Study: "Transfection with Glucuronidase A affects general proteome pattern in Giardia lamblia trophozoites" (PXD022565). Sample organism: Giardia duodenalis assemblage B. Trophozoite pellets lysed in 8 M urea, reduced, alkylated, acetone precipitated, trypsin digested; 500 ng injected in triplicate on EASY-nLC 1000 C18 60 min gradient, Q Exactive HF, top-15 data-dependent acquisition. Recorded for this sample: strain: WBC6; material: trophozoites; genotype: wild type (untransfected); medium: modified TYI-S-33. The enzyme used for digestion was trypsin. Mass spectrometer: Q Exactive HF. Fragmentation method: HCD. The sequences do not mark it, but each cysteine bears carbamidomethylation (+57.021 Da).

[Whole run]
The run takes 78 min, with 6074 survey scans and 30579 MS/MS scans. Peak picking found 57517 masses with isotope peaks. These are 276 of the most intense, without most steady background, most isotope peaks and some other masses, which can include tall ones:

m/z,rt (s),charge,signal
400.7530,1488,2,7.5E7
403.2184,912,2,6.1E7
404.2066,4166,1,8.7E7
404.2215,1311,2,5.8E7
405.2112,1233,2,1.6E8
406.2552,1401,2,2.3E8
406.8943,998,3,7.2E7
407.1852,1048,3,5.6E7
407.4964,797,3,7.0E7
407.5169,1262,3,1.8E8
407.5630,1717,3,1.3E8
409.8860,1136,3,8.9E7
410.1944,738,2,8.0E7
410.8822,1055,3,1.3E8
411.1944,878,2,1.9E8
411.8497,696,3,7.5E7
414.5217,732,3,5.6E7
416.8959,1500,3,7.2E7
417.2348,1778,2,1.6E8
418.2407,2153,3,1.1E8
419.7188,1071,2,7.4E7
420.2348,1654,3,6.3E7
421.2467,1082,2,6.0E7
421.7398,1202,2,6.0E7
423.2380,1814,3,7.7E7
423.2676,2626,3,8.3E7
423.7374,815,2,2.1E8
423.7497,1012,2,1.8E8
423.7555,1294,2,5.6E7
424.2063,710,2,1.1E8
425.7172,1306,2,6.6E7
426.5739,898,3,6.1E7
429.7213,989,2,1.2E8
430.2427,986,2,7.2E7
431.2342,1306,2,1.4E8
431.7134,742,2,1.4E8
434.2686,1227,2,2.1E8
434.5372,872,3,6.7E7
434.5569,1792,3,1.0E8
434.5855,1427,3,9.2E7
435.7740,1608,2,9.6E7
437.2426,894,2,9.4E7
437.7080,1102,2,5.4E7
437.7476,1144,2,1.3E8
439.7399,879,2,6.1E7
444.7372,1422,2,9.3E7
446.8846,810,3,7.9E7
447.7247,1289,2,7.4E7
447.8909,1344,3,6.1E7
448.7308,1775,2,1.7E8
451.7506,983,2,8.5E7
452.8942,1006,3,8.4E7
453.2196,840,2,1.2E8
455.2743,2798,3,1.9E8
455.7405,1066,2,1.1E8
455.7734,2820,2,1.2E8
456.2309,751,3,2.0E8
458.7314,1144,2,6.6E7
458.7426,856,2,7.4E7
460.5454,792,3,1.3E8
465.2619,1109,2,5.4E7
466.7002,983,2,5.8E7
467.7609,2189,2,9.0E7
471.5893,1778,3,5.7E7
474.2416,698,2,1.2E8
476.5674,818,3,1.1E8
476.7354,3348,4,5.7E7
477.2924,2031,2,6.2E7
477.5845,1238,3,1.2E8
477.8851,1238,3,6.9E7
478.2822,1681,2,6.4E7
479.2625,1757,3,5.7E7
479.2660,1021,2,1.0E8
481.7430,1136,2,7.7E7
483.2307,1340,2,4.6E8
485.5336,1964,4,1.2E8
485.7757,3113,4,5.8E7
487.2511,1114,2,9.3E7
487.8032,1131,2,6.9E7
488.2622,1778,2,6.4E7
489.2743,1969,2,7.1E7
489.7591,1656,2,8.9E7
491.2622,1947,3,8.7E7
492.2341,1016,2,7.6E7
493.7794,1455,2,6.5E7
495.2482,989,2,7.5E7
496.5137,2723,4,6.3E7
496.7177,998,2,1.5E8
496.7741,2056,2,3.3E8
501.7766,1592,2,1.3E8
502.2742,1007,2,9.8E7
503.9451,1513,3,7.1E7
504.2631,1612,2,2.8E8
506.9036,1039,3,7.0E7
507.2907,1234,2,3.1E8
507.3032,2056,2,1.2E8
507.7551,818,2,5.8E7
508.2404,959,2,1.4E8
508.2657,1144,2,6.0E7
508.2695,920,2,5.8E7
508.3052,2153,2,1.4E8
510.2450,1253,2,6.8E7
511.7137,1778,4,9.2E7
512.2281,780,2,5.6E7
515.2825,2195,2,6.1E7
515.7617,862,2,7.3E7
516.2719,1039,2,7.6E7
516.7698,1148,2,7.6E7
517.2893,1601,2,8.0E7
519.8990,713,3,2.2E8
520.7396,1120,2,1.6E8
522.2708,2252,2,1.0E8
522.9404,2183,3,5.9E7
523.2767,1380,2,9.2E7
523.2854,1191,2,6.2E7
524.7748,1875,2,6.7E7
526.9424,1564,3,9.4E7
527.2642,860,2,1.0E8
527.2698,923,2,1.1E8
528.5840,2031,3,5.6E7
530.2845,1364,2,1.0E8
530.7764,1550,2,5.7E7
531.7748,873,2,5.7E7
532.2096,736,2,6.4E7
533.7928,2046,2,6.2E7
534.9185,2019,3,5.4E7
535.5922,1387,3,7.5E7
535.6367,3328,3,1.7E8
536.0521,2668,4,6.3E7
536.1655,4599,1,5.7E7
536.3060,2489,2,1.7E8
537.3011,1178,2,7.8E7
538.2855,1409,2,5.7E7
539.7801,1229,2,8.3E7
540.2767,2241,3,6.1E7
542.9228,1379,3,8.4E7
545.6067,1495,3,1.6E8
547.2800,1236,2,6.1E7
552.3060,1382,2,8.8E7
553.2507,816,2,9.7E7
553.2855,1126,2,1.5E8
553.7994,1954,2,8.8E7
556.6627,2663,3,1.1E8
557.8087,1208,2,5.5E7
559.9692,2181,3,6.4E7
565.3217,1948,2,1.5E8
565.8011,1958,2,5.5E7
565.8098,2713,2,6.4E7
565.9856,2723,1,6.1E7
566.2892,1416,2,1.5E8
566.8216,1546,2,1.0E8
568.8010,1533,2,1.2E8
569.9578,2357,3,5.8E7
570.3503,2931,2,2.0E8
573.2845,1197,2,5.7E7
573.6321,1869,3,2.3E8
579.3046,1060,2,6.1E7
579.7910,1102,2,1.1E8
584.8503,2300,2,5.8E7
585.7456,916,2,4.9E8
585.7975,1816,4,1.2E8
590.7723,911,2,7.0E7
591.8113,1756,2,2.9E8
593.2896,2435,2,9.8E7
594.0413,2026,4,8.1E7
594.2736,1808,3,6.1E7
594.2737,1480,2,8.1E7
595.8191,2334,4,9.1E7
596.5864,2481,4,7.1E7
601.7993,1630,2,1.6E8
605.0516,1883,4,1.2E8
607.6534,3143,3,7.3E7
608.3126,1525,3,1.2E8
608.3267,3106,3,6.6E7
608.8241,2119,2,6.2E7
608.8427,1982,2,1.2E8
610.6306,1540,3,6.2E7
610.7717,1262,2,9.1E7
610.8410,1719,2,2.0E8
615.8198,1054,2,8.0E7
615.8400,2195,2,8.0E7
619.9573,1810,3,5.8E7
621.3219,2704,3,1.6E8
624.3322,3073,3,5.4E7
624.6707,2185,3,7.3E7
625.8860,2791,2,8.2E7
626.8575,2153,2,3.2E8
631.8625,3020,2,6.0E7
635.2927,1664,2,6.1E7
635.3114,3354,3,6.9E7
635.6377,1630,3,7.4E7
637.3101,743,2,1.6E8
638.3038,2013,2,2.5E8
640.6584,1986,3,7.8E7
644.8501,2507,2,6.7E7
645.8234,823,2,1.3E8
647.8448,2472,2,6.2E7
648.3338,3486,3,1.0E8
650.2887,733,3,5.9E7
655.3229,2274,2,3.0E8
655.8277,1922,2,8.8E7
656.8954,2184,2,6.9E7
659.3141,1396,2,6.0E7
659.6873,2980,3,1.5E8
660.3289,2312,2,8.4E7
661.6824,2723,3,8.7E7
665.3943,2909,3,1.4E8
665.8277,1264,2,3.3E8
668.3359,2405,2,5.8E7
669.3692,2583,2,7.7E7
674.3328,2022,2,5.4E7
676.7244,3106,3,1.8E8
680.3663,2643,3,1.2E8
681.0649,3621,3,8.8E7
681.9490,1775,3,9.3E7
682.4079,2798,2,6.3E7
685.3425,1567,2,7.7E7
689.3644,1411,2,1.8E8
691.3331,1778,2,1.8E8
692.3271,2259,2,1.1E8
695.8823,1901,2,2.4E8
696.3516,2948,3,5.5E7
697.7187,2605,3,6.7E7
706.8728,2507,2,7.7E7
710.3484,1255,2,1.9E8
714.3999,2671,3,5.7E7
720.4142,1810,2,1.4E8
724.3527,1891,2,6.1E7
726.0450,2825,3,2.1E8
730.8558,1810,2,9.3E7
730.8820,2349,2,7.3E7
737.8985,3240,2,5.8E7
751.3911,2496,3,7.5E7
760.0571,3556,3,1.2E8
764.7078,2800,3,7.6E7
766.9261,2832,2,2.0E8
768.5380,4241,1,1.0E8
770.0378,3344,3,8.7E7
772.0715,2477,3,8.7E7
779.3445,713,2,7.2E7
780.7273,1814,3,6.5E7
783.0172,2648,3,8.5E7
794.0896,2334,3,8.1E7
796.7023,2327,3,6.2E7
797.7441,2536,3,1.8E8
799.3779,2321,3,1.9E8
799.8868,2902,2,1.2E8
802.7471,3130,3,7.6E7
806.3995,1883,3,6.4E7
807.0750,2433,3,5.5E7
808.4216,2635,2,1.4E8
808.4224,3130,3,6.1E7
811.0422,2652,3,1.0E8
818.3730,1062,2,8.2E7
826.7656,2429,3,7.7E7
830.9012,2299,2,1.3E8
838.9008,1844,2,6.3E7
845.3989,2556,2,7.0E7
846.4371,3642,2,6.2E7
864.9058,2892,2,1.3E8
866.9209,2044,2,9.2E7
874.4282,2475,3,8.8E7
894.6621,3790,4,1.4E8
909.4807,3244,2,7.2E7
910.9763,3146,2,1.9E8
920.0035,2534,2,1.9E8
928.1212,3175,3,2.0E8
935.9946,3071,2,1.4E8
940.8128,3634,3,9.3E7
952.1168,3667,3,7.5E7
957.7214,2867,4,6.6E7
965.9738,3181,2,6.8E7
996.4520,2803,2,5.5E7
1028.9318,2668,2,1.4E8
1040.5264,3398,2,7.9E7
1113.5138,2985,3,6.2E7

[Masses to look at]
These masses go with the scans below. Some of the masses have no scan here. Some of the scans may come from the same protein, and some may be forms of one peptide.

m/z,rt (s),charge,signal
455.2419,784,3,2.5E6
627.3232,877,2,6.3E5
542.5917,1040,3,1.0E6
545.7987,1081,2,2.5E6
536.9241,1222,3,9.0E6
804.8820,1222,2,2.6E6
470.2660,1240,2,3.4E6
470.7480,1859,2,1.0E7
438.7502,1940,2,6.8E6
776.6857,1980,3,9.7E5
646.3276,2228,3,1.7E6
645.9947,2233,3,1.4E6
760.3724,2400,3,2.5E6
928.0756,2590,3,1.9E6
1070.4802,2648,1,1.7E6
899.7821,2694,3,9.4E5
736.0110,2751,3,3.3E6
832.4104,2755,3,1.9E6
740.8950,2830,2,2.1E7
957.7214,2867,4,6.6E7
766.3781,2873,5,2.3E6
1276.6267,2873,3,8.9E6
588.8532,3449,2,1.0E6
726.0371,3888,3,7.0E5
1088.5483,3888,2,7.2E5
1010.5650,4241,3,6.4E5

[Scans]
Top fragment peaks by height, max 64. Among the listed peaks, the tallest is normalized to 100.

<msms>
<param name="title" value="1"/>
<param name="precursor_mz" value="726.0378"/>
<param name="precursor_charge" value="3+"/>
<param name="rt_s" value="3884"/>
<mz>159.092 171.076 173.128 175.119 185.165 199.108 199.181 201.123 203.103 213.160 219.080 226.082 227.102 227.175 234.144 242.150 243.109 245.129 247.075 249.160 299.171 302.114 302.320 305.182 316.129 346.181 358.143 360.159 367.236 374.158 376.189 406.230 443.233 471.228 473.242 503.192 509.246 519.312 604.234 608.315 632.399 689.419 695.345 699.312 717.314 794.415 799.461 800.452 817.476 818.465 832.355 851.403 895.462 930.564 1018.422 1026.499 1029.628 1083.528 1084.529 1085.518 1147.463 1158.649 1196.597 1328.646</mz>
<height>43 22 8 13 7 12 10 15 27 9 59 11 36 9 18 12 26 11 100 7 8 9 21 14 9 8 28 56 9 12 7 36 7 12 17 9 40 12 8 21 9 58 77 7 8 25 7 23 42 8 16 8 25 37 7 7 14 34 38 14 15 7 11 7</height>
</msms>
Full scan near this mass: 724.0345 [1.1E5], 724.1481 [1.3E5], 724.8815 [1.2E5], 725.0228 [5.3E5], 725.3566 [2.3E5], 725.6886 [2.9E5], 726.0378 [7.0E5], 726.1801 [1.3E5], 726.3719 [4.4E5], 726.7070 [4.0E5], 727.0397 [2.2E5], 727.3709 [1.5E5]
Suggested sequence: NQMETLDWEVLQGLITASK [99%]
Fragment matches: 159.092 [W immonium], 226.082 [b2-NH3], 234.144 [y2], 243.109 [b2], 299.171 [internal-LQG], 305.182 [y3], 406.230 [y4], 503.192 [b4], 519.312 [y5], 604.234 [b5], 632.399 [y6], 689.419 [y7], 699.312 [b6-H2O], 717.314 [b6], 799.461 [y8-H2O], 800.452 [y8-NH3], 817.476 [y8], 832.355 [b7], 930.564 [y9], 1018.422 [b8], 1029.628 [y10], 1147.463 [b9]
Likely interfering peptide: DMIIFPEMIGMTVSVYNGR, charge 3, m/z 725.02; its peaks: 175.119 [y1], 247.075 [b2], 346.181 [y3], 360.159 [b3], 473.242 [b4], 509.246 [y4], 608.315 [y5], 695.345 [y6], 794.415 [y7], 895.462 [y8], 1026.499 [y9], 1083.528 [y10]

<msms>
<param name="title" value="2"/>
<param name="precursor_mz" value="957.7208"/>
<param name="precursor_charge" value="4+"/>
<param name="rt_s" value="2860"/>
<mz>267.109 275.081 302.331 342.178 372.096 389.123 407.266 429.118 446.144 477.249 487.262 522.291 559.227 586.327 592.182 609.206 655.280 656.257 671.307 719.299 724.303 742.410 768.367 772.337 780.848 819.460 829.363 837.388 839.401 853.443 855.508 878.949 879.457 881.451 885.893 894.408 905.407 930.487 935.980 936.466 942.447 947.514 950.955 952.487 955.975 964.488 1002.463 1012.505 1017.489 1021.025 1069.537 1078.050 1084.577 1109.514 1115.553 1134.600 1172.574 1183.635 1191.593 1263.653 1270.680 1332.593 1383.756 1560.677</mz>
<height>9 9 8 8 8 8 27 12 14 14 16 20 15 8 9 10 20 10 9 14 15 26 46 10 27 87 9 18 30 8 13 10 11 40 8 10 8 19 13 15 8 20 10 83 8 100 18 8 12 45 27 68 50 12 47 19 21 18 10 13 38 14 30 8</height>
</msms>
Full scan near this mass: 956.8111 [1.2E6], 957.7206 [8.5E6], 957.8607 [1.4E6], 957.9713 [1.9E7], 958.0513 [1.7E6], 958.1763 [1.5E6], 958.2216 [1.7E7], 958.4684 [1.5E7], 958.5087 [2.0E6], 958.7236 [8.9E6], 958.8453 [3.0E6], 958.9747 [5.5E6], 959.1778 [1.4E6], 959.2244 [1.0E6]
Suggested sequence: IPHEYQLAYGCNNLNLGNNCVLSVHQPTVDFIK [99%]
Fragment matches: 267.109 [internal-HE], 275.081 [internal-CN], 342.178 [internal-NNL], 389.123 [internal-CNN], 407.266 [y3], 446.144 [internal-GCNN], 477.249 [b4], 522.291 [y4], 655.280 [internal-PHEYQ], 768.367 [b6], 772.337 [b13-NH3^2], 780.848 [b13^2], 819.460 [y7], 837.388 [b14^2], 878.949 [y15^2], 879.457 [y15^2 iso1], 881.451 [b7], 885.893 [b15-NH3^2], 894.408 [b15^2], 930.487 [y8-NH3], 935.980 [y16^2], 942.447 [b16-NH3^2], 947.514 [y8], 950.955 [b16^2], 952.487 [b8], 955.975 [y17-NH3^2], 964.488 [y17^2], 1012.505 [y18-NH3^2], 1021.025 [y18^2], 1069.537 [y19-NH3^2], 1078.050 [y19^2], 1084.577 [y9], 1115.553 [b9], 1134.600 [y20^2], 1172.574 [b10], 1183.635 [y10], 1270.680 [y11], 1332.593 [b11], 1383.756 [y12], 1560.677 [b13]

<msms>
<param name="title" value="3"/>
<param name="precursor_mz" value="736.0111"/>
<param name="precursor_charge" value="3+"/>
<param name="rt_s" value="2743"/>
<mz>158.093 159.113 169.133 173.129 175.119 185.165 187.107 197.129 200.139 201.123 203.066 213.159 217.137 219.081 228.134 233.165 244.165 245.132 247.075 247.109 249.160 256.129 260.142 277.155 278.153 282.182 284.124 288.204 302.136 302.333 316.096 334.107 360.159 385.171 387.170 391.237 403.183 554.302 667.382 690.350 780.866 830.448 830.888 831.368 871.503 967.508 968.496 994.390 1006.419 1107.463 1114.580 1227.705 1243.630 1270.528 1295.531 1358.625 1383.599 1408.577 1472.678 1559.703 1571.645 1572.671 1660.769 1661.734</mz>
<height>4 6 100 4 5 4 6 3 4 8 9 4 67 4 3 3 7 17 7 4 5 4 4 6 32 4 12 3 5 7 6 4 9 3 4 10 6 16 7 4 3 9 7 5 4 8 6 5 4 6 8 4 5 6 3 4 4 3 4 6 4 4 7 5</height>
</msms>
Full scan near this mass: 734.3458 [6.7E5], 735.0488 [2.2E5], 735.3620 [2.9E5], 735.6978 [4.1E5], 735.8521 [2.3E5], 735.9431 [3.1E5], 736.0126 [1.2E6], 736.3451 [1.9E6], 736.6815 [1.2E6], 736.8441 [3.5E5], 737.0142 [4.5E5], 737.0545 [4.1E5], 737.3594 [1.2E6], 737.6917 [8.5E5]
Suggested sequence: LMDSVTSNDEFHYIYIMK [99%]
Source protein: Endothelin-converting enzyme/ methyltransferase2 (QR46_2580, A0A132NTI5)
Fragment matches: 159.113 [internal-SV-CO], 173.129 [internal-VT-CO], 187.107 [internal-SV], 201.123 [internal-VT], 203.066 [internal-DS], 217.137 [a2], 219.081 [internal-MD-CO], 245.132 [b2], 247.075 [internal-MD], 249.160 [internal-YI-CO], 260.142 [y2-H2O], 277.155 [internal-YI], 278.153 [y2], 284.124 [internal-DSV-H2O], 302.136 [internal-DSV], 316.096 [internal-MDS-H2O], 334.107 [internal-MDS], 360.159 [b3], 391.237 [y3], 403.183 [internal-DSVT], 554.302 [y4], 667.382 [y5], 830.448 [y6], 830.888 [y13^2], 967.508 [y7], 1114.580 [y8], 1472.678 [y11], 1660.769 [y13]

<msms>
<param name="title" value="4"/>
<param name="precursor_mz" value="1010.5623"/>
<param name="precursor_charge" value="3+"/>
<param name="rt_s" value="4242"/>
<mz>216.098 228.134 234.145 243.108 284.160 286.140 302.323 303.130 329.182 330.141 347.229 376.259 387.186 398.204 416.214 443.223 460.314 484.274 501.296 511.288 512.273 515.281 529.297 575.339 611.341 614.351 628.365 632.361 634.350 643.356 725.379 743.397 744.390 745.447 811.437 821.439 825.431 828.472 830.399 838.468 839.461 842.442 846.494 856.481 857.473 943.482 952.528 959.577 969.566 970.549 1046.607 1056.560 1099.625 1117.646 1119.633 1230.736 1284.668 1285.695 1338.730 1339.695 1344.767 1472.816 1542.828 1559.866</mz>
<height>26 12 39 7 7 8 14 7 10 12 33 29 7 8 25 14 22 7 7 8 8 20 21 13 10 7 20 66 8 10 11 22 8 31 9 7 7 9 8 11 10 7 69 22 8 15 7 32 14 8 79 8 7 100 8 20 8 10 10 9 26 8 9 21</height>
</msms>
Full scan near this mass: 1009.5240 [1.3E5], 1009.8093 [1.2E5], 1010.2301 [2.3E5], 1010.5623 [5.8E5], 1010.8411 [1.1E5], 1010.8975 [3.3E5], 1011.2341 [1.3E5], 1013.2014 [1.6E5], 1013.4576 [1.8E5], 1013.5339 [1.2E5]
Suggested sequence: ISTNLVDLLTNTALSQNLASLTLGDILSK isolated at M+1 [99%]
Fragment matches: 216.098 [internal-TN], 228.134 [internal-NL], 234.145 [y2], 243.108 [internal-QN], 284.160 [b3-H2O], 286.140 [internal-LGD], 303.130 [internal-STN], 329.182 [internal-TNL], 330.141 [internal-SQN], 347.229 [y3], 387.186 [internal-TLGD], 398.204 [b4-H2O], 416.214 [b4], 443.223 [internal-LSQN], 460.314 [y4], 511.288 [b5-H2O], 512.273 [b5-NH3], 529.297 [b5], 575.339 [y5], 611.341 [b6-NH3], 614.351 [y6-H2O], 628.365 [b6], 632.361 [y6], 725.379 [b7-H2O], 743.397 [b7], 745.447 [y7], 838.468 [b8-H2O], 846.494 [y8], 856.481 [b8], 952.528 [b9-NH3], 959.577 [y9], 969.566 [b9], 1046.607 [y10], 1099.625 [y11-H2O], 1117.646 [y11], 1230.736 [y12], 1285.695 [b12], 1338.730 [b13-H2O], 1344.767 [y13], 1472.816 [y14], 1542.828 [y15-NH3], 1559.866 [y15]

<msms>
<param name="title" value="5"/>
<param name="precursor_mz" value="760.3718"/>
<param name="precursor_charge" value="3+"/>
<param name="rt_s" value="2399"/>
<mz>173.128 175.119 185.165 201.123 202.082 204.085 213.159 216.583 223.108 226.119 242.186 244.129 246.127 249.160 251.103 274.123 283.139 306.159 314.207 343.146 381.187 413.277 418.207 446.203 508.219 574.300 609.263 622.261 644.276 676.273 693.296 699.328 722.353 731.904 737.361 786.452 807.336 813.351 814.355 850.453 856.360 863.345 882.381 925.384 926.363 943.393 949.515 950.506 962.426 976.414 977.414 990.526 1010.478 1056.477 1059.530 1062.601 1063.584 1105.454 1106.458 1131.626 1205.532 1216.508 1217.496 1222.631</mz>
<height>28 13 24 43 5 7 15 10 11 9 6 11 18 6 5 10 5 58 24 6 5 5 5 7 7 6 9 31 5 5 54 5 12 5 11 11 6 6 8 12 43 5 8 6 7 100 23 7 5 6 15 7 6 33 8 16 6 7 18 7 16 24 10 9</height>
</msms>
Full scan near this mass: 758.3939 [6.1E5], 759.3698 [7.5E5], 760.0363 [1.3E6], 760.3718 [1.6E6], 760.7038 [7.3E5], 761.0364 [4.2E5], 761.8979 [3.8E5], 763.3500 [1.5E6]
Suggested sequence: VLKPQGYYICISYANSDMR isolated at M+1 [99%]
Source protein: Endothelin-converting enzyme/ methyltransferase2 (QR46_2580, A0A132NTI5)
Fragment matches: 173.128 [internal-IS-CO], 175.119 [y1], 185.165 [a2], 201.123 [internal-IS], 202.082 [internal-NS], 213.159 [b2], 223.108 [internal-SY-CO], 226.119 [internal-PQ], 242.186 [internal-LK], 246.127 [internal-IC-CO], 251.103 [internal-SY], 274.123 [internal-IC], 283.139 [internal-PQG], 306.159 [y2], 446.203 [internal-PQGY], 508.219 [y4], 609.263 [internal-PQGYY], 622.261 [y5], 676.273 [y6-NH3], 693.296 [y6], 722.353 [internal-PQGYYI], 786.452 [b7], 856.360 [y7], 925.384 [y8-H2O], 926.363 [y8-NH3], 943.393 [y8], 949.515 [b8], 1056.477 [y9], 1062.601 [b9], 1216.508 [y10], 1222.631 [b10]

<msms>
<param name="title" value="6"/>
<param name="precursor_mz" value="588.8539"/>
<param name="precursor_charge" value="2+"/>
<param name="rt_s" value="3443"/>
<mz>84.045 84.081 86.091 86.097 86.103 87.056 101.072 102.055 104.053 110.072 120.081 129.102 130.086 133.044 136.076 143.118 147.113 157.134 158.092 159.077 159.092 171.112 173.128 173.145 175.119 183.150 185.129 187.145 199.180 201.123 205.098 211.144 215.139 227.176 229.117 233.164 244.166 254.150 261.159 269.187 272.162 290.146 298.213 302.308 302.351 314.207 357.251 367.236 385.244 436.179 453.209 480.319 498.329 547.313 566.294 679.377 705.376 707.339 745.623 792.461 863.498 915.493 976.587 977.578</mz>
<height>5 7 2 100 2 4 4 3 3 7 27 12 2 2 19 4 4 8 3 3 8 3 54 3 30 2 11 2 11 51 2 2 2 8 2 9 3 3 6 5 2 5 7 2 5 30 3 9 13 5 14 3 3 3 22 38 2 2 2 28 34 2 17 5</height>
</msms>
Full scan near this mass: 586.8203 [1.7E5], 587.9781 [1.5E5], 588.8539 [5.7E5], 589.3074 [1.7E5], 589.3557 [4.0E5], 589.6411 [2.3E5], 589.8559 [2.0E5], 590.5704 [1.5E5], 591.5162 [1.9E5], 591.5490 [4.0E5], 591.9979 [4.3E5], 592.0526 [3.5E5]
Suggested sequence: SLLAILLYDR [99%]
Fragment matches: 86.097 [L/I immonium], 136.076 [Y immonium], 157.134 [internal-LA-CO], 158.092 [y1-NH3], 173.128 [a2], 175.119 [y1], 185.129 [internal-LA], 199.180 [internal-LL-CO], 201.123 [b2], 227.176 [internal-LL], 290.146 [y2], 298.213 [internal-LLA], 314.207 [b3], 357.251 [a4], 367.236 [b4-H2O], 385.244 [b4], 436.179 [y3-NH3], 453.209 [y3], 480.319 [b5-H2O], 498.329 [b5], 566.294 [y4], 679.377 [y5], 792.461 [y6], 863.498 [y7], 976.587 [y8]

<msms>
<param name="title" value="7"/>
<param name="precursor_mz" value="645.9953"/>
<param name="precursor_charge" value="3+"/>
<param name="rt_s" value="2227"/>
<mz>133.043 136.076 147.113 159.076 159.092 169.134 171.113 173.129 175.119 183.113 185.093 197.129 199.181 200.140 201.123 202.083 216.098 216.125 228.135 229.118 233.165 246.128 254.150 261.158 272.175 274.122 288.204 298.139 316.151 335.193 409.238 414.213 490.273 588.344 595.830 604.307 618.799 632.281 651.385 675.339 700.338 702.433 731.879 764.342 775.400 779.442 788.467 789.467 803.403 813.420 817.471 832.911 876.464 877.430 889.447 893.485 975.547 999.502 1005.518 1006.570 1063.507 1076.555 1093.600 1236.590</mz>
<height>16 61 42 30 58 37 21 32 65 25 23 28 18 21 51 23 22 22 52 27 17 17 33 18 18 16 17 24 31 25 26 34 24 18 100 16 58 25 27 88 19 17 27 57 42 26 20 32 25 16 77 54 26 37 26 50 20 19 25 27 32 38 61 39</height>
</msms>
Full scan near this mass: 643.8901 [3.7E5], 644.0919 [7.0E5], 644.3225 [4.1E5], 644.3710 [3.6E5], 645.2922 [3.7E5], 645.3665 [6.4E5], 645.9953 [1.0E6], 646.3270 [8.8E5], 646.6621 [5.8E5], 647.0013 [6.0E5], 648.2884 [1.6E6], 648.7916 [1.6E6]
Suggested sequence: GTLDSLLCAENGKEISTK [99%]
Source protein: Endothelin-converting enzyme/ methyltransferase2 (QR46_2580, A0A132NTI5)
Fragment matches: 133.043 [C(cam) immonium], 147.113 [y1], 159.076 [b2], 159.092 [y3-H2O^2], 216.125 [y4-NH3^2], 254.150 [b3-H2O], 298.139 [internal-LDS-H2O], 316.151 [internal-LDS], 335.193 [y3], 618.799 [y11^2], 675.339 [y12^2], 731.879 [y13^2], 775.400 [y14^2], 832.911 [y15^2], 889.447 [y16^2], 1005.518 [y9], 1076.555 [y10], 1236.590 [y11]

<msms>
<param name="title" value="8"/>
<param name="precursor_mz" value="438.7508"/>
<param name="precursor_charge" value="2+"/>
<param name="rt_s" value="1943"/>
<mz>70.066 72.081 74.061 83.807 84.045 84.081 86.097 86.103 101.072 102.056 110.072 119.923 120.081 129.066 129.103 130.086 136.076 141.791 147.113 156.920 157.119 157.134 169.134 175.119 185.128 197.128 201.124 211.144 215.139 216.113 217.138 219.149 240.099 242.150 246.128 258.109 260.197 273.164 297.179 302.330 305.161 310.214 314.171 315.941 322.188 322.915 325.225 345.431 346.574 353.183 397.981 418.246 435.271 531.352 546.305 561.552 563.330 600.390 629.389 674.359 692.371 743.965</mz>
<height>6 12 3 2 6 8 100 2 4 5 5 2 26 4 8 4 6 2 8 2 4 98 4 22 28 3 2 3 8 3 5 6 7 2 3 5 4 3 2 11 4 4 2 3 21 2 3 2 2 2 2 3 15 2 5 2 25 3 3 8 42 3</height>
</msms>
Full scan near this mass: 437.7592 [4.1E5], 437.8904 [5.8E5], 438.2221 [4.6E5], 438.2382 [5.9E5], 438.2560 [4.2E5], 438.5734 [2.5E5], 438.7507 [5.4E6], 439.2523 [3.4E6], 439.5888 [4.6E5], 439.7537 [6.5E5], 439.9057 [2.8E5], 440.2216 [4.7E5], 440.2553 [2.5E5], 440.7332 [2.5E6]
Suggested sequence: ALEQIFR [99%]
Source protein: Endothelin-converting enzyme/ methyltransferase2 (QR46_2580, A0A132NTI5)
Fragment matches: 84.045 [E-H2O immonium], 86.097 [L/I immonium], 101.072 [Q immonium], 102.056 [E immonium], 120.081 [F immonium], 157.134 [a2], 175.119 [y1], 185.128 [b2], 240.099 [internal-EQ-H2O], 242.150 [internal-QI], 258.109 [internal-EQ], 305.161 [y2-NH3], 314.171 [b3], 322.188 [y2], 418.246 [y3-NH3], 435.271 [y3], 546.305 [y4-NH3], 563.330 [y4], 674.359 [y5-H2O], 692.371 [y5]

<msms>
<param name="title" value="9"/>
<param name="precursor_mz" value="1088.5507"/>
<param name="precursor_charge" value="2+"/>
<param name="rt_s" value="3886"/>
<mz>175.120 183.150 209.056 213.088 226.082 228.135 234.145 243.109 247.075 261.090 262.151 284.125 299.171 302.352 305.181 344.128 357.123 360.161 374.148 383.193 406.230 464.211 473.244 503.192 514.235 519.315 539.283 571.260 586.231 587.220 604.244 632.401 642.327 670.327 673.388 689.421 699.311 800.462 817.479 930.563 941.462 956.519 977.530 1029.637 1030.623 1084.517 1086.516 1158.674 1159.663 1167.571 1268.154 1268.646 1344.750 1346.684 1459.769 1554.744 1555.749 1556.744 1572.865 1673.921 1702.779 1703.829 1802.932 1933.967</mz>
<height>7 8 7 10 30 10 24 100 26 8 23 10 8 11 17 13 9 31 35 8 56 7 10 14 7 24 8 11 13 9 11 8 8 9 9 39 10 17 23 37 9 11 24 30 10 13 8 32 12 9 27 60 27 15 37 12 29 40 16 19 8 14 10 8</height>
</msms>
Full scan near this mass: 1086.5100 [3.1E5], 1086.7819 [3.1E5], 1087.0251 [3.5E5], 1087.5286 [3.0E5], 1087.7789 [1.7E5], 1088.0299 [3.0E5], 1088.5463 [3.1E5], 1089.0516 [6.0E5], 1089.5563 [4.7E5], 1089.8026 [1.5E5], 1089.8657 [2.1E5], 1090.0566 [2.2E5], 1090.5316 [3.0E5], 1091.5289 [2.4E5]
Same neutral mass as scan 1, at another charge and at about the same time. The peaks in common include scan 1's y3, y4, y5, y6, y7, y8, y9 and y10.
Suggested sequence: NQMETLDWEVLQGLITASK [99%]
Fragment matches: 226.082 [b2-NH3], 234.145 [y2], 243.109 [b2], 261.090 [internal-ME], 299.171 [internal-LQG], 305.181 [y3], 357.123 [b3-NH3], 374.148 [b3], 406.230 [y4], 503.192 [b4], 519.315 [y5], 586.231 [b5-H2O], 587.220 [b5-NH3], 604.244 [b5], 632.401 [y6], 689.421 [y7], 699.311 [b6-H2O], 800.462 [y8-NH3], 817.479 [y8], 930.563 [y9], 1029.637 [y10], 1158.674 [y11], 1344.750 [y12], 1459.769 [y13], 1572.865 [y14], 1673.921 [y15]

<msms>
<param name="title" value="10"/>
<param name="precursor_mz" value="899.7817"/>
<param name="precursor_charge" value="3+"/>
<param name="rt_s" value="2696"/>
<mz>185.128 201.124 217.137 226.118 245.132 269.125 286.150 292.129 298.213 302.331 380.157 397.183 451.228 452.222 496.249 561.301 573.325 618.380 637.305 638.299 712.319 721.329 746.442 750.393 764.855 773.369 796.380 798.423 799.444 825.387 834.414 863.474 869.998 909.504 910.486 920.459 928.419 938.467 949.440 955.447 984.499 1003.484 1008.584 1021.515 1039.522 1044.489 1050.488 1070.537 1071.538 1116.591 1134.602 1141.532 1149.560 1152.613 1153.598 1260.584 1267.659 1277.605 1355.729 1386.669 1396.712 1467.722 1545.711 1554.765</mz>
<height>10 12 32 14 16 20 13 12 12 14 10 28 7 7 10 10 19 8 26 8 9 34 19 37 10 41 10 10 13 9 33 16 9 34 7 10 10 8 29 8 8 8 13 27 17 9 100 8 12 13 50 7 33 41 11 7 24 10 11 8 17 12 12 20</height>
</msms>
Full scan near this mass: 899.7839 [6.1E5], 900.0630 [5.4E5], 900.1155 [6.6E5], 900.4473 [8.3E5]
Suggested sequence: EQMVIHSLTLPGNQVTDICSEVAR [90%]
Fragment matches: 201.124 [internal-SL], 269.125 [internal-PGN], 397.183 [internal-PGNQ], 496.249 [internal-PGNQV], 561.301 [y5], 721.329 [y6], 764.855 [y14-NH3^2], 773.369 [y14^2], 825.387 [b7], 834.414 [y7], 910.486 [a8], 920.459 [b8-H2O], 938.467 [b8], 949.440 [y8], 1021.515 [b9-H2O], 1039.522 [b9], 1050.488 [y9], 1134.602 [b10-H2O], 1149.560 [y10], 1152.613 [b10], 1260.584 [y11-NH3], 1277.605 [y11], 1545.711 [y14]
Likely interfering peptide: MISAEDGSVYGAASSLLK, charge 2, m/z 899.95; its peaks: 245.132 [b2], 618.380 [y6], 746.442 [y8], 909.504 [y9], 1267.659 [y13], 1467.722 [y15], 1554.765 [y16]

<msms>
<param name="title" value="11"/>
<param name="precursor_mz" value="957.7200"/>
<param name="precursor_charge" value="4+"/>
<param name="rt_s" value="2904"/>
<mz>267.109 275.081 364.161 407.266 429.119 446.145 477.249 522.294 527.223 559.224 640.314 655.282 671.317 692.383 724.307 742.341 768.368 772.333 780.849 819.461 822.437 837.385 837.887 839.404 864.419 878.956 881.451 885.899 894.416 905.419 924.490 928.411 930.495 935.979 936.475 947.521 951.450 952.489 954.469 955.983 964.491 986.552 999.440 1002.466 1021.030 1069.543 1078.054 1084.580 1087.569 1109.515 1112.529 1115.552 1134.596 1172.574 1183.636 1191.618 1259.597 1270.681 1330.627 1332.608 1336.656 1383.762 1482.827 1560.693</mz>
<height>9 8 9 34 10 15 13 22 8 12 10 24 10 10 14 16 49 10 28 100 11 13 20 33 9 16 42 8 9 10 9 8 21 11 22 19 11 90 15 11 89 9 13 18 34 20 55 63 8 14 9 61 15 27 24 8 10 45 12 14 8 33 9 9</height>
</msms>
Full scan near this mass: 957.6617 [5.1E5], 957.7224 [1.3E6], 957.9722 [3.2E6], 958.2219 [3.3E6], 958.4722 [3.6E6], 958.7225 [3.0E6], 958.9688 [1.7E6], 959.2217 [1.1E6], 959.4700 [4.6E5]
Same precursor as scan 2. Recurring here: scan 2's y11, y12, y15^2, y16^2, y17^2, y18^2, y19^2 and y20^2.
Suggested sequence: IPHEYQLAYGCNNLNLGNNCVLSVHQPTVDFIK [99%]
Fragment matches: 267.109 [internal-HE], 275.081 [internal-CN], 364.161 [internal-PHE], 407.266 [y3], 446.145 [internal-GCNN], 477.249 [b4], 522.294 [y4], 527.223 [internal-PHEY], 640.314 [b5], 655.282 [internal-PHEYQ], 692.383 [y12^2], 768.368 [b6], 772.333 [b13-NH3^2], 780.849 [b13^2], 819.461 [y7], 837.385 [b14^2], 837.887 [b14^2 iso1], 864.419 [b7-NH3], 878.956 [y15^2], 881.451 [b7], 885.899 [b15-NH3^2], 894.416 [b15^2], 924.490 [a8], 930.495 [y8-NH3], 935.979 [y16^2], 936.475 [y16^2 iso1], 947.521 [y8], 952.489 [b8], 955.983 [y17-NH3^2], 964.491 [y17^2], 1021.030 [y18^2], 1069.543 [y19-NH3^2], 1078.054 [y19^2], 1084.580 [y9], 1115.552 [b9], 1134.596 [y20^2], 1172.574 [b10], 1191.618 [y21^2], 1270.681 [y11], 1332.608 [b11], 1383.762 [y12], 1482.827 [y13], 1560.693 [b13]

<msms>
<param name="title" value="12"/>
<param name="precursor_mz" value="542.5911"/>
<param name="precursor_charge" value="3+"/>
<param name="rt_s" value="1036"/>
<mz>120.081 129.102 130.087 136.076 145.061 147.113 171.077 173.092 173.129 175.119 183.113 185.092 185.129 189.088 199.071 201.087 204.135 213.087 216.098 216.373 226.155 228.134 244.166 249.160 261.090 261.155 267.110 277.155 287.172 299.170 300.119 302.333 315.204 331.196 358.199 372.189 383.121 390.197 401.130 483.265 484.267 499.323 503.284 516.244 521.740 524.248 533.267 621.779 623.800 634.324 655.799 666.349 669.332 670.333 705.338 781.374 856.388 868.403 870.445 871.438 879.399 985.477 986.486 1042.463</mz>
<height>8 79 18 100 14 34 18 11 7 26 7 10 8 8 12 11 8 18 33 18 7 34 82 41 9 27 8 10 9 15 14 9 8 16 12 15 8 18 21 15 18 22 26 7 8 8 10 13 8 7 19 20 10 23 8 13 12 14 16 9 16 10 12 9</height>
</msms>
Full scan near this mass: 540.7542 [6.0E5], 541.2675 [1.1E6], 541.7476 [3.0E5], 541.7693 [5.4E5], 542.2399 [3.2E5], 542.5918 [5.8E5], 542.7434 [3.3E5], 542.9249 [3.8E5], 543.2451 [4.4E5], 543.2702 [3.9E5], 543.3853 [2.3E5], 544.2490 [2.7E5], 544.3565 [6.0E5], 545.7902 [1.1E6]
Suggested sequence: SGAVPPSYM[Oxidation]DKEEAK isolated at M+1 [55%]
Fragment matches: 129.102 [y1-H2O], 130.087 [y1-NH3], 136.076 [Y immonium], 145.061 [b2], 147.113 [y1], 216.098 [b3], 623.800 [y11-CH4SO^2], 655.799 [y11^2], 705.338 [y12^2]

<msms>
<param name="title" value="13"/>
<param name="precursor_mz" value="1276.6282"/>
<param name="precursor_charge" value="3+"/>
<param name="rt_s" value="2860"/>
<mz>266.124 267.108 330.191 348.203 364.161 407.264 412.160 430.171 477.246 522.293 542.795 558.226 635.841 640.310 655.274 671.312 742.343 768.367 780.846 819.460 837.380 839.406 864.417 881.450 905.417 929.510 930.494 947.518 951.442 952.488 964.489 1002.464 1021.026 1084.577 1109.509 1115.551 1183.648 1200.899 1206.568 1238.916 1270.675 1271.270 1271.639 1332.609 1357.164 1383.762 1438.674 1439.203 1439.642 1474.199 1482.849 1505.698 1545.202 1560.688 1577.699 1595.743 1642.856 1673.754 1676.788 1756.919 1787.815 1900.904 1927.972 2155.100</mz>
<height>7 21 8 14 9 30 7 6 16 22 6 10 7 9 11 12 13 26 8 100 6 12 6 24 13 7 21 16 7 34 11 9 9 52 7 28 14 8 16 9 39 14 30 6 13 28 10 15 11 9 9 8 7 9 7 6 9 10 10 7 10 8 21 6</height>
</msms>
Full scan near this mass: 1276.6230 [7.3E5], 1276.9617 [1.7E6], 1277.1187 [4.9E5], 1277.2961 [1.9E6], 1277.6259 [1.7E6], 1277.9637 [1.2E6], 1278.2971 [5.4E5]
The same neutral mass as scan 2, at another charge and at about the same time. Shared peaks include scan 2's y7, y8, y9, y10, y11, y12, y17^2 and y18^2.
Suggested sequence: IPHEYQLAYGCNNLNLGNNCVLSVHQPTVDFIK [99%]
Fragment matches: 266.124 [internal-HQ], 267.108 [internal-HE], 330.191 [b3-H2O], 348.203 [b3], 364.161 [internal-PHE], 407.264 [y3], 412.160 [internal-HEY-H2O], 430.171 [internal-HEY], 477.246 [b4], 522.293 [y4], 542.795 [y9^2], 558.226 [internal-HEYQ], 635.841 [y11^2], 640.310 [b5], 768.367 [b6], 780.846 [b13^2], 819.460 [y7], 837.380 [b14^2], 864.417 [b7-NH3], 881.450 [b7], 929.510 [y8-H2O], 930.494 [y8-NH3], 947.518 [y8], 952.488 [b8], 964.489 [y17^2], 1021.026 [y18^2], 1084.577 [y9], 1115.551 [b9], 1183.648 [y10], 1270.675 [y11], 1332.609 [b11], 1357.164 [y24^2], 1383.762 [y12], 1438.674 [y25^2], 1474.199 [y26^2], 1482.849 [y13], 1545.202 [b27-NH3^2], 1560.688 [b13], 1595.743 [b28-NH3^2], 1642.856 [y14], 1673.754 [b14], 1756.919 [y15], 1787.815 [b15], 1900.904 [b16], 1927.972 [y17], 2155.100 [y19]

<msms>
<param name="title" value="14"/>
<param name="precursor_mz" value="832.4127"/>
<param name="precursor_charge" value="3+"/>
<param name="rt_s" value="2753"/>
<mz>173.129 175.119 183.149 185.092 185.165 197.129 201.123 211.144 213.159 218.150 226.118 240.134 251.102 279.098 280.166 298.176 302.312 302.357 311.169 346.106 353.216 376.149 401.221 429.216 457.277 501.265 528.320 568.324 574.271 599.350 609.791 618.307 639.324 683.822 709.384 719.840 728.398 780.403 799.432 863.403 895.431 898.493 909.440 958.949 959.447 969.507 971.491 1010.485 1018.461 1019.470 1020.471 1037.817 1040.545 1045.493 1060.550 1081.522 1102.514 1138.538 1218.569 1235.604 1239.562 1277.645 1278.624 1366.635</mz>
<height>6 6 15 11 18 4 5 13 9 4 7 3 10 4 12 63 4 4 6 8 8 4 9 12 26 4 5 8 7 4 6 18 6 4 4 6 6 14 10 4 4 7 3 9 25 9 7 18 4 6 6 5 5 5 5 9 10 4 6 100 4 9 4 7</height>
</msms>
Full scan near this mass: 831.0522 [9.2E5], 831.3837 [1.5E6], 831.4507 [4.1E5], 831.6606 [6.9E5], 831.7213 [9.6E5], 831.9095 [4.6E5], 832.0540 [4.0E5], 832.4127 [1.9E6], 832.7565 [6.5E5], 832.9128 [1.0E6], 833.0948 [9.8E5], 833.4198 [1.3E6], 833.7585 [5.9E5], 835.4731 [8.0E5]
Suggested sequence: [Acetyl]-MDGAPHLVFHAPVGEADATTAFAK [90%]
Fragment matches: 201.123 [y2-NH3], 218.150 [y2], 311.169 [y6-NH3^2], 346.106 [b3], 574.271 [b10^2], 609.791 [b11^2], 639.324 [y13^2], 709.384 [y7], 863.403 [b8], 1010.485 [b9], 1081.522 [y11], 1218.569 [b11], 1277.645 [y13]
Likely interfering peptide: MASMPAVGAAPAAASTAAAVAEAAPAAAK, charge 3, m/z 832.76; its peaks: 457.277 [y5], 599.350 [y7], 728.398 [y8], 799.432 [y9]

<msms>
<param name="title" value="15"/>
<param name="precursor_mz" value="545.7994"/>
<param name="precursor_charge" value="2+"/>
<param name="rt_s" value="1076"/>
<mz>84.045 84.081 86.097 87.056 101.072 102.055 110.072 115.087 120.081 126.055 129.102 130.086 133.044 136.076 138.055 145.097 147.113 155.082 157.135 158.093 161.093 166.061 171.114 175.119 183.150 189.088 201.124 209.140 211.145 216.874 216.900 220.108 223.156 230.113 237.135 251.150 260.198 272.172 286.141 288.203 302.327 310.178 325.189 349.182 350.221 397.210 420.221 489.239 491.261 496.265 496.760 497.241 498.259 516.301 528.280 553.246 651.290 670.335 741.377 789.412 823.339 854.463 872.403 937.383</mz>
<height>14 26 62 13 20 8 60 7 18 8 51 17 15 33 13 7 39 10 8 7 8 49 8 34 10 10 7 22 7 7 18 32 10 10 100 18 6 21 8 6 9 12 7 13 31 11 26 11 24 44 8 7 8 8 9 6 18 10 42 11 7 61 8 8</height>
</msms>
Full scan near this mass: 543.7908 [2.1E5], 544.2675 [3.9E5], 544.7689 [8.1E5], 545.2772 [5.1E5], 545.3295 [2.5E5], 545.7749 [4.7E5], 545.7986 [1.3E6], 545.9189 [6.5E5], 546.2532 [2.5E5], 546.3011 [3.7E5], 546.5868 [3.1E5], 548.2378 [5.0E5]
Suggested sequence: VHLATATSYK [99%]
Fragment matches: 84.081 [K-NH3 immonium], 86.097 [L/I immonium], 110.072 [H immonium], 129.102 [y1-H2O], 130.086 [y1-NH3], 136.076 [Y immonium], 147.113 [y1], 209.140 [a2], 223.156 [internal-HL-CO], 237.135 [b2], 251.150 [internal-HL], 310.178 [y2], 350.221 [b3], 397.210 [y3], 496.265 [y9^2], 498.259 [y4], 670.335 [y6], 741.377 [y7], 854.463 [y8]
Likely interfering peptide: TSTQAPLNGDCAASSR, charge 3, m/z 545.92; its peaks: 175.119 [y1], 189.088 [b2], 349.182 [y3], 420.221 [y4], 491.261 [y5], 651.290 [y6], 823.339 [y8], 937.383 [y9]

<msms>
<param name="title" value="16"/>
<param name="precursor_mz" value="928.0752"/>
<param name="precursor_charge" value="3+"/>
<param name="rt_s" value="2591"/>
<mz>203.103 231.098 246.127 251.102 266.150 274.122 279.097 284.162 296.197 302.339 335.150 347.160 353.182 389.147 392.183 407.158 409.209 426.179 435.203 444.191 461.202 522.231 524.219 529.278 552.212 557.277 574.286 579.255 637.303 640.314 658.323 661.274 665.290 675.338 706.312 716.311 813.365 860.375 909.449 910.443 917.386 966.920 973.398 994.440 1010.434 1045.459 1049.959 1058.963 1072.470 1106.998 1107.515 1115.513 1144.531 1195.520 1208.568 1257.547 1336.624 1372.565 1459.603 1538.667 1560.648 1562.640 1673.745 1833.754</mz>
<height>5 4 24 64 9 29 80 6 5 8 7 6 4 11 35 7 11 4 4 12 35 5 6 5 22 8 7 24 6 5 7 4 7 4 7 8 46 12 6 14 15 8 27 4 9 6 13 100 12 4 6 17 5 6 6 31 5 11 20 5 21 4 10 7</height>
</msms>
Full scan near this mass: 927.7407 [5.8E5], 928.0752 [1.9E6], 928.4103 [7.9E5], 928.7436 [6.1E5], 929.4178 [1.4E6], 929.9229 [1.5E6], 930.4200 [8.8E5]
Suggested sequence: DYLCLPSVCLTSDGQVCPHGSCQK isolated at M+1 [99%]
Fragment matches: 246.127 [internal-LC-CO], 251.102 [a2], 266.150 [internal-PSV-H2O], 274.122 [internal-LC], 279.097 [b2], 284.162 [internal-PSV], 392.183 [b3], 435.203 [y3], 444.191 [internal-PSVC], 522.231 [y4], 524.219 [a4], 552.212 [b4], 557.277 [internal-PSVCL], 579.255 [y5], 637.303 [a5], 658.323 [internal-PSVCLT], 665.290 [b5], 716.311 [y6], 813.365 [y7], 917.386 [y16^2], 966.920 [y17^2], 973.398 [y8], 1010.434 [y18^2], 1049.959 [y19-H2O^2], 1058.963 [y19^2], 1072.470 [y9], 1106.998 [y20-NH3^2], 1115.513 [y20^2], 1195.520 [y21^2], 1257.547 [y11], 1372.565 [y12], 1459.603 [y13], 1560.648 [y14], 1673.745 [y15], 1833.754 [y16]

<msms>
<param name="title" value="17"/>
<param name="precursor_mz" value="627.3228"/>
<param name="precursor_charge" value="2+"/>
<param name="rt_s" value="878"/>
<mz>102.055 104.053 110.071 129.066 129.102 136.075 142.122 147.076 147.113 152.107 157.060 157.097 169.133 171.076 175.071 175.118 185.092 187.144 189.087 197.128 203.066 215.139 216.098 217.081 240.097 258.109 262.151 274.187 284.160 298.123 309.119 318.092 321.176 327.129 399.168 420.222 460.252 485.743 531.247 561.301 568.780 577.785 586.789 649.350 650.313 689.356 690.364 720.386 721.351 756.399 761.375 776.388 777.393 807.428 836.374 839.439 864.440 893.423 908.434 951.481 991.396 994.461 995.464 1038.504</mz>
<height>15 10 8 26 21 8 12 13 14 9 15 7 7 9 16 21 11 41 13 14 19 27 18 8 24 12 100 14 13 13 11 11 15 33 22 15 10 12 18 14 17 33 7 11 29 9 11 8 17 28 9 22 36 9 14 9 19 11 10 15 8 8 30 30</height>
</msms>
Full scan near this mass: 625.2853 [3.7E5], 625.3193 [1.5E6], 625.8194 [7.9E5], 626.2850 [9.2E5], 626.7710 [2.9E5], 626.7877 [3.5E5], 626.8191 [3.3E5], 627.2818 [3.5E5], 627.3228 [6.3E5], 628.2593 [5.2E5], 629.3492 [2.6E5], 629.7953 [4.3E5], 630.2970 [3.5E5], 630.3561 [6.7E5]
Suggested sequence: LTSSGSATNISSK isolated at M+1 [99%]
Fragment matches: 129.102 [y1-H2O], 147.113 [y1], 187.144 [a2], 197.128 [b2-H2O], 215.139 [b2], 284.160 [b3-H2O], 321.176 [y3], 649.350 [y6], 720.386 [y7], 864.440 [y9], 951.481 [y10], 1038.504 [y11]

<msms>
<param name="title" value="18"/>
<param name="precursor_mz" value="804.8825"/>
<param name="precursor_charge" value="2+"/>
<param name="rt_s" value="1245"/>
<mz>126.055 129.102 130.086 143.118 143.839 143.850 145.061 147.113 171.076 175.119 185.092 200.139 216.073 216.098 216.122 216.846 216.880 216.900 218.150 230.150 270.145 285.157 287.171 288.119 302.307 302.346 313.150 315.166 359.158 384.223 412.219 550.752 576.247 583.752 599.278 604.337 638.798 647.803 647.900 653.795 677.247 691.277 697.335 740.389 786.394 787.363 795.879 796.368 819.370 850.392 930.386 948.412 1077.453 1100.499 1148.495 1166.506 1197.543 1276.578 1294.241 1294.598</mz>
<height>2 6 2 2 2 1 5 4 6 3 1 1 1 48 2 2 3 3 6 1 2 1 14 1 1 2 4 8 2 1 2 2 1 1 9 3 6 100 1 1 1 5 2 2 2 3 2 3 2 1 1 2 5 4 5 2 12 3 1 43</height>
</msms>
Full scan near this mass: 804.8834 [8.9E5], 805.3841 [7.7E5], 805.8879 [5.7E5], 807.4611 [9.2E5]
Suggested sequence: SGAVPPSYMDKEEAK [99%]
Fragment matches: 129.102 [y1-H2O], 130.086 [y1-NH3], 145.061 [b2], 147.113 [y1], 185.092 [internal-PS], 200.139 [y2-H2O], 216.098 [b3], 218.150 [y2], 287.171 [a4], 315.166 [b4], 384.223 [a5], 412.219 [b5], 550.752 [y9^2], 576.247 [internal-PPSYM], 599.278 [y10^2], 604.337 [y5], 638.798 [y11-H2O^2], 647.803 [y11^2], 691.277 [internal-PPSYMD], 697.335 [y12^2], 795.879 [precursor-H2O^2], 796.368 [precursor-NH3^2], 850.392 [y7], 1100.499 [y9], 1197.543 [y10], 1276.578 [y11-H2O], 1294.598 [y11]

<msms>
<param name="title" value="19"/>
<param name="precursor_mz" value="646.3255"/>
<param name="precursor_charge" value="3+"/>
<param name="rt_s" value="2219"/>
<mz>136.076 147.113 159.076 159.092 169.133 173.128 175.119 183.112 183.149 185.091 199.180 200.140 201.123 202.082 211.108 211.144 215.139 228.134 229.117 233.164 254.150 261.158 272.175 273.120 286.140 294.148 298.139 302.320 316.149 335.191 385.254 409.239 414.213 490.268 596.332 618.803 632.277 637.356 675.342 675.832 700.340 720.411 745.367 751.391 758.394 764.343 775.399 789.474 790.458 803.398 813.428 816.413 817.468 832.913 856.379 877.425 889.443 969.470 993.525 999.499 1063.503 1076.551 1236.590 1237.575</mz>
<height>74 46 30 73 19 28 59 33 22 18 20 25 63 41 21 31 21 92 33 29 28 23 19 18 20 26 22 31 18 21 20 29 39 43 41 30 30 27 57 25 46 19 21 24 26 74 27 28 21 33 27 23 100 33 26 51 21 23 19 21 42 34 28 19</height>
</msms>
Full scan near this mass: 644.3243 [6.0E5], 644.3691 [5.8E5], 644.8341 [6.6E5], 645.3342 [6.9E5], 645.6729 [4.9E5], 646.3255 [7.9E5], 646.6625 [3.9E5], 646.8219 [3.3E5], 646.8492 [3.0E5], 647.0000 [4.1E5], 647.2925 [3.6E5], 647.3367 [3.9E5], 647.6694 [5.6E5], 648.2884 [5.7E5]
Suggested sequence: GTLDSLLCAENGKEISTK isolated at M+1 [90%]
Source protein: Endothelin-converting enzyme/ methyltransferase2 (QR46_2580, A0A132NTI5)
Fragment matches: 147.113 [y1], 159.076 [b2], 159.092 [y3-H2O^2], 254.150 [b3-H2O], 335.191 [y3], 618.803 [y11^2], 675.342 [y12^2], 775.399 [y14^2], 832.913 [y15^2], 889.443 [y16^2], 1076.551 [y10], 1236.590 [y11]

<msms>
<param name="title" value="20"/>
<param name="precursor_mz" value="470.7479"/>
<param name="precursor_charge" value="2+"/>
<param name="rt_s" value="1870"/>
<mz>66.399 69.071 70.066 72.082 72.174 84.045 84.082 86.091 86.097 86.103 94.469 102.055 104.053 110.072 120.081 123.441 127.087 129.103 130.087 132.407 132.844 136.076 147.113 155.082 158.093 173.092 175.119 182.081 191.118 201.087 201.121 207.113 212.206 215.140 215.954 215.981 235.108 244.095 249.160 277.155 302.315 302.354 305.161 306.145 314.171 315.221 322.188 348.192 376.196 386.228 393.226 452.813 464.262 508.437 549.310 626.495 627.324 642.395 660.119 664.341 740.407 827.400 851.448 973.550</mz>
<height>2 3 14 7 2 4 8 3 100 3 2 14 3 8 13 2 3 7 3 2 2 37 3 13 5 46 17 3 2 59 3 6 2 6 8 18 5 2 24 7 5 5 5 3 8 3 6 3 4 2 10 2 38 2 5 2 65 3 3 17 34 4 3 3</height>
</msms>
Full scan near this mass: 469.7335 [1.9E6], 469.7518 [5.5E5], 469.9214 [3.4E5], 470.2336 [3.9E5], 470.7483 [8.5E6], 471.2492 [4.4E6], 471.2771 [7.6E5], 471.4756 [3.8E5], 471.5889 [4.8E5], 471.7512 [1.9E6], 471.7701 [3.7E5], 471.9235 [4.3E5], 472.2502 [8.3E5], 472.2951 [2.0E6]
Suggested sequence: AEIYAAFR [99%]
Fragment matches: 84.045 [E-H2O immonium], 86.097 [L/I immonium], 102.055 [E immonium], 120.081 [F immonium], 136.076 [Y immonium], 158.093 [y1-NH3], 173.092 [a2], 175.119 [y1], 201.087 [b2], 207.113 [internal-YA-CO], 235.108 [internal-YA], 249.160 [internal-IY-CO], 277.155 [internal-IY], 305.161 [y2-NH3], 306.145 [internal-YAA], 314.171 [b3], 322.188 [y2], 348.192 [internal-IYA], 376.196 [y3-NH3], 393.226 [y3], 464.262 [y4], 627.324 [y5], 740.407 [y6], 851.448 [y7-H2O]

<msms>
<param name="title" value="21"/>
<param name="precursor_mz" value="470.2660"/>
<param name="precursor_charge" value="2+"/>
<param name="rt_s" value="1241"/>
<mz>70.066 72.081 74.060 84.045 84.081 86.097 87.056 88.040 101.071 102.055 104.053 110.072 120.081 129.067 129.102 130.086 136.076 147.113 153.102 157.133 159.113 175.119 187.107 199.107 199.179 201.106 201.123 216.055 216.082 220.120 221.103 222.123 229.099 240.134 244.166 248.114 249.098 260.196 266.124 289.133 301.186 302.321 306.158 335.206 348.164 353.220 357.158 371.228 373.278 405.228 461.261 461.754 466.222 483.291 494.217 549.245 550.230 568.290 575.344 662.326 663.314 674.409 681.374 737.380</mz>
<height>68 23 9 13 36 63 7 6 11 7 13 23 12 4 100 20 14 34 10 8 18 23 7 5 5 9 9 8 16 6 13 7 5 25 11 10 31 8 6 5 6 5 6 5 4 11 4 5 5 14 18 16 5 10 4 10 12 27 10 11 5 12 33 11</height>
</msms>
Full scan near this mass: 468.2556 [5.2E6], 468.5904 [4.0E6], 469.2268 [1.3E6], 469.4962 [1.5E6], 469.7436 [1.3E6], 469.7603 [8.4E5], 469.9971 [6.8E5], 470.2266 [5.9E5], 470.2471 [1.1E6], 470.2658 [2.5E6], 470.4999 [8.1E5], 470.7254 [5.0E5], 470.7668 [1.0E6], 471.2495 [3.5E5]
Suggested sequence: QHVSDLLK [99%]
Fragment matches: 72.081 [V immonium], 84.045 [Q-NH3 immonium], 84.081 [K-NH3 immonium], 86.097 [L/I immonium], 88.040 [D immonium], 101.071 [a1], 110.072 [H immonium], 129.102 [y1-H2O], 130.086 [y1-NH3], 147.113 [y1], 248.114 [b2-H2O], 249.098 [b2-NH3], 260.196 [y2], 266.124 [b2], 348.164 [b3-NH3], 373.278 [y3], 461.261 [precursor-H2O^2], 461.754 [precursor-NH3^2], 549.245 [b5-H2O], 550.230 [b5-NH3], 575.344 [y5], 662.326 [b6-H2O], 663.314 [b6-NH3], 674.409 [y6]

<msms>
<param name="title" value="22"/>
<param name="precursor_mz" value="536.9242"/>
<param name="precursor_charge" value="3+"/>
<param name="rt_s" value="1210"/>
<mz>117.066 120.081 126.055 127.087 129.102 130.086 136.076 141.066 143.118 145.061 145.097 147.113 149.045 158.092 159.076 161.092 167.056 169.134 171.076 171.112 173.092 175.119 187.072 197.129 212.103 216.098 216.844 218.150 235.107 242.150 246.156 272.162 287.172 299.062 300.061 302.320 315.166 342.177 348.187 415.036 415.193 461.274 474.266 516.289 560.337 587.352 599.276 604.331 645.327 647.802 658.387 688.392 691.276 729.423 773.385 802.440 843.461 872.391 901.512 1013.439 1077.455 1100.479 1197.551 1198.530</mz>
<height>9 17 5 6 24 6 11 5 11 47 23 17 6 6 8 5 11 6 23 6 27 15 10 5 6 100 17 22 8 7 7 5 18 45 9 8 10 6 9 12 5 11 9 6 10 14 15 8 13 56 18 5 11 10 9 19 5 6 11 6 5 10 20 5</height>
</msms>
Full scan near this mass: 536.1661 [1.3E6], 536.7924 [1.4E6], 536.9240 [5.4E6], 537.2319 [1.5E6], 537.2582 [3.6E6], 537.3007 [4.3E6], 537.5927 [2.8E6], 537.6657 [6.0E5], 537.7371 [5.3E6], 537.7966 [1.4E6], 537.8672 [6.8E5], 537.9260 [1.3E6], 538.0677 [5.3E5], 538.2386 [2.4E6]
The same neutral mass as scan 18, at another charge. The peaks in common include scan 18's b3, b4, y1, y2, y5, y10, y10^2 and y11^2.
Suggested sequence: SGAVPPSYMDKEEAK [99%]
Fragment matches: 117.066 [a2], 129.102 [y1-H2O], 130.086 [y1-NH3], 136.076 [Y immonium], 145.061 [b2], 147.113 [y1], 216.098 [b3], 218.150 [y2], 287.172 [a4], 315.166 [b4], 599.276 [y10^2], 604.331 [y5], 647.802 [y11^2], 691.276 [internal-PPSYMD], 872.391 [b9-H2O], 1197.551 [y10]
Likely interfering peptide: TAVNQVINSK, charge 2, m/z 537.30; its peaks: 173.092 [b2], 272.162 [b3], 348.187 [y3], 461.274 [y4], 560.337 [y5], 802.440 [y7], 901.512 [y8]

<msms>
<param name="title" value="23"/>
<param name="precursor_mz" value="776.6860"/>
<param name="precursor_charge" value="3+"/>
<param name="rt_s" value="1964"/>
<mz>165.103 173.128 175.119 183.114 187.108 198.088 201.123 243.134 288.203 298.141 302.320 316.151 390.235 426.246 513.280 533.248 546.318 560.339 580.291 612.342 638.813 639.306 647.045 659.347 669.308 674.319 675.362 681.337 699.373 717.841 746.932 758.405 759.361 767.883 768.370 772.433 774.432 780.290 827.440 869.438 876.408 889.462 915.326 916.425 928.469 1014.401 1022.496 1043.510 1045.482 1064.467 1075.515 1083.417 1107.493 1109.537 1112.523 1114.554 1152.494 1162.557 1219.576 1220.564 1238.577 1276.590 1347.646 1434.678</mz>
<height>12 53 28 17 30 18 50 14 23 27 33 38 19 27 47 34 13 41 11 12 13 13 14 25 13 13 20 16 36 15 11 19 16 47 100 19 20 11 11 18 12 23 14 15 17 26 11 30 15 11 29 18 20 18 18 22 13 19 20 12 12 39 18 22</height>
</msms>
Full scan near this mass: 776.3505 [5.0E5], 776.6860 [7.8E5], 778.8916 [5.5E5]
Suggested sequence: GHDGSGADSMVSLADTQSVSPGPR [99%]
Fragment matches: 165.103 [y3^2], 175.119 [y1], 426.246 [y4], 513.280 [y5], 612.342 [y6], 699.373 [y7], 827.440 [y8], 915.326 [b10], 928.469 [y9], 1014.401 [b11], 1043.510 [y10], 1083.417 [b12-H2O], 1114.554 [y11]
Likely interfering peptide: LSDMEGM[Oxidation]LSAGGSGEDVDGLKDK, charge 3, m/z 776.35; its peaks: 201.123 [b2], 316.151 [b3], 390.235 [y3], 560.339 [y5], 774.432 [y7], 780.290 [b7], 889.462 [y8], 1162.557 [y11], 1219.576 [y12], 1347.646 [y14], 1434.678 [y15]

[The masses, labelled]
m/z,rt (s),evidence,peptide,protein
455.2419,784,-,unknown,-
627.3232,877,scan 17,LTSSGSATNISSK isolated at M+1,-
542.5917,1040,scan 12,SGAVPPSYM[Oxidation]DKEEAK isolated at M+1 (uncertain),-
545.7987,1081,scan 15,VHLATATSYK,-
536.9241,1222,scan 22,SGAVPPSYMDKEEAK,-
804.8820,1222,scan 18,SGAVPPSYMDKEEAK,-
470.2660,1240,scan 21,QHVSDLLK,-
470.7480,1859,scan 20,AEIYAAFR,-
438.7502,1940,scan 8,ALEQIFR,Endothelin-converting enzyme/ methyltransferase2 (A0A132NTI5)
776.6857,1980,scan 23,GHDGSGADSMVSLADTQSVSPGPR,-
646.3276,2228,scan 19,GTLDSLLCAENGKEISTK isolated at M+1,Endothelin-converting enzyme/ methyltransferase2 (A0A132NTI5)
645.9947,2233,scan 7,GTLDSLLCAENGKEISTK,Endothelin-converting enzyme/ methyltransferase2 (A0A132NTI5)
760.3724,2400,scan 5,VLKPQGYYICISYANSDMR isolated at M+1,Endothelin-converting enzyme/ methyltransferase2 (A0A132NTI5)
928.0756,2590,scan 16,DYLCLPSVCLTSDGQVCPHGSCQK isolated at M+1,-
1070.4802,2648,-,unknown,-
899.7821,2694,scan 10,EQMVIHSLTLPGNQVTDICSEVAR,-
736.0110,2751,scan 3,LMDSVTSNDEFHYIYIMK,Endothelin-converting enzyme/ methyltransferase2 (A0A132NTI5)
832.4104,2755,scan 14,[Acetyl]-MDGAPHLVFHAPVGEADATTAFAK,-
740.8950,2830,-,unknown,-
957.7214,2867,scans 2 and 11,IPHEYQLAYGCNNLNLGNNCVLSVHQPTVDFIK,-
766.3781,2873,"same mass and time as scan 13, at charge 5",IPHEYQLAYGCNNLNLGNNCVLSVHQPTVDFIK,-
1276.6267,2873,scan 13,IPHEYQLAYGCNNLNLGNNCVLSVHQPTVDFIK,-
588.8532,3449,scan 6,SLLAILLYDR,-
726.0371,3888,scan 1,NQMETLDWEVLQGLITASK,-
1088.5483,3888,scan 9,NQMETLDWEVLQGLITASK,-
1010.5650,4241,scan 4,ISTNLVDLLTNTALSQNLASLTLGDILSK isolated at M+1,-

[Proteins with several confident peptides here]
- Scans 3, 5, 7, 8 and 19: 4 peptides of Endothelin-converting enzyme/ methyltransferase2 (QR46_2580, A0A132NTI5). These scans cover residues 116-159 and 182-199 of its 213 residues.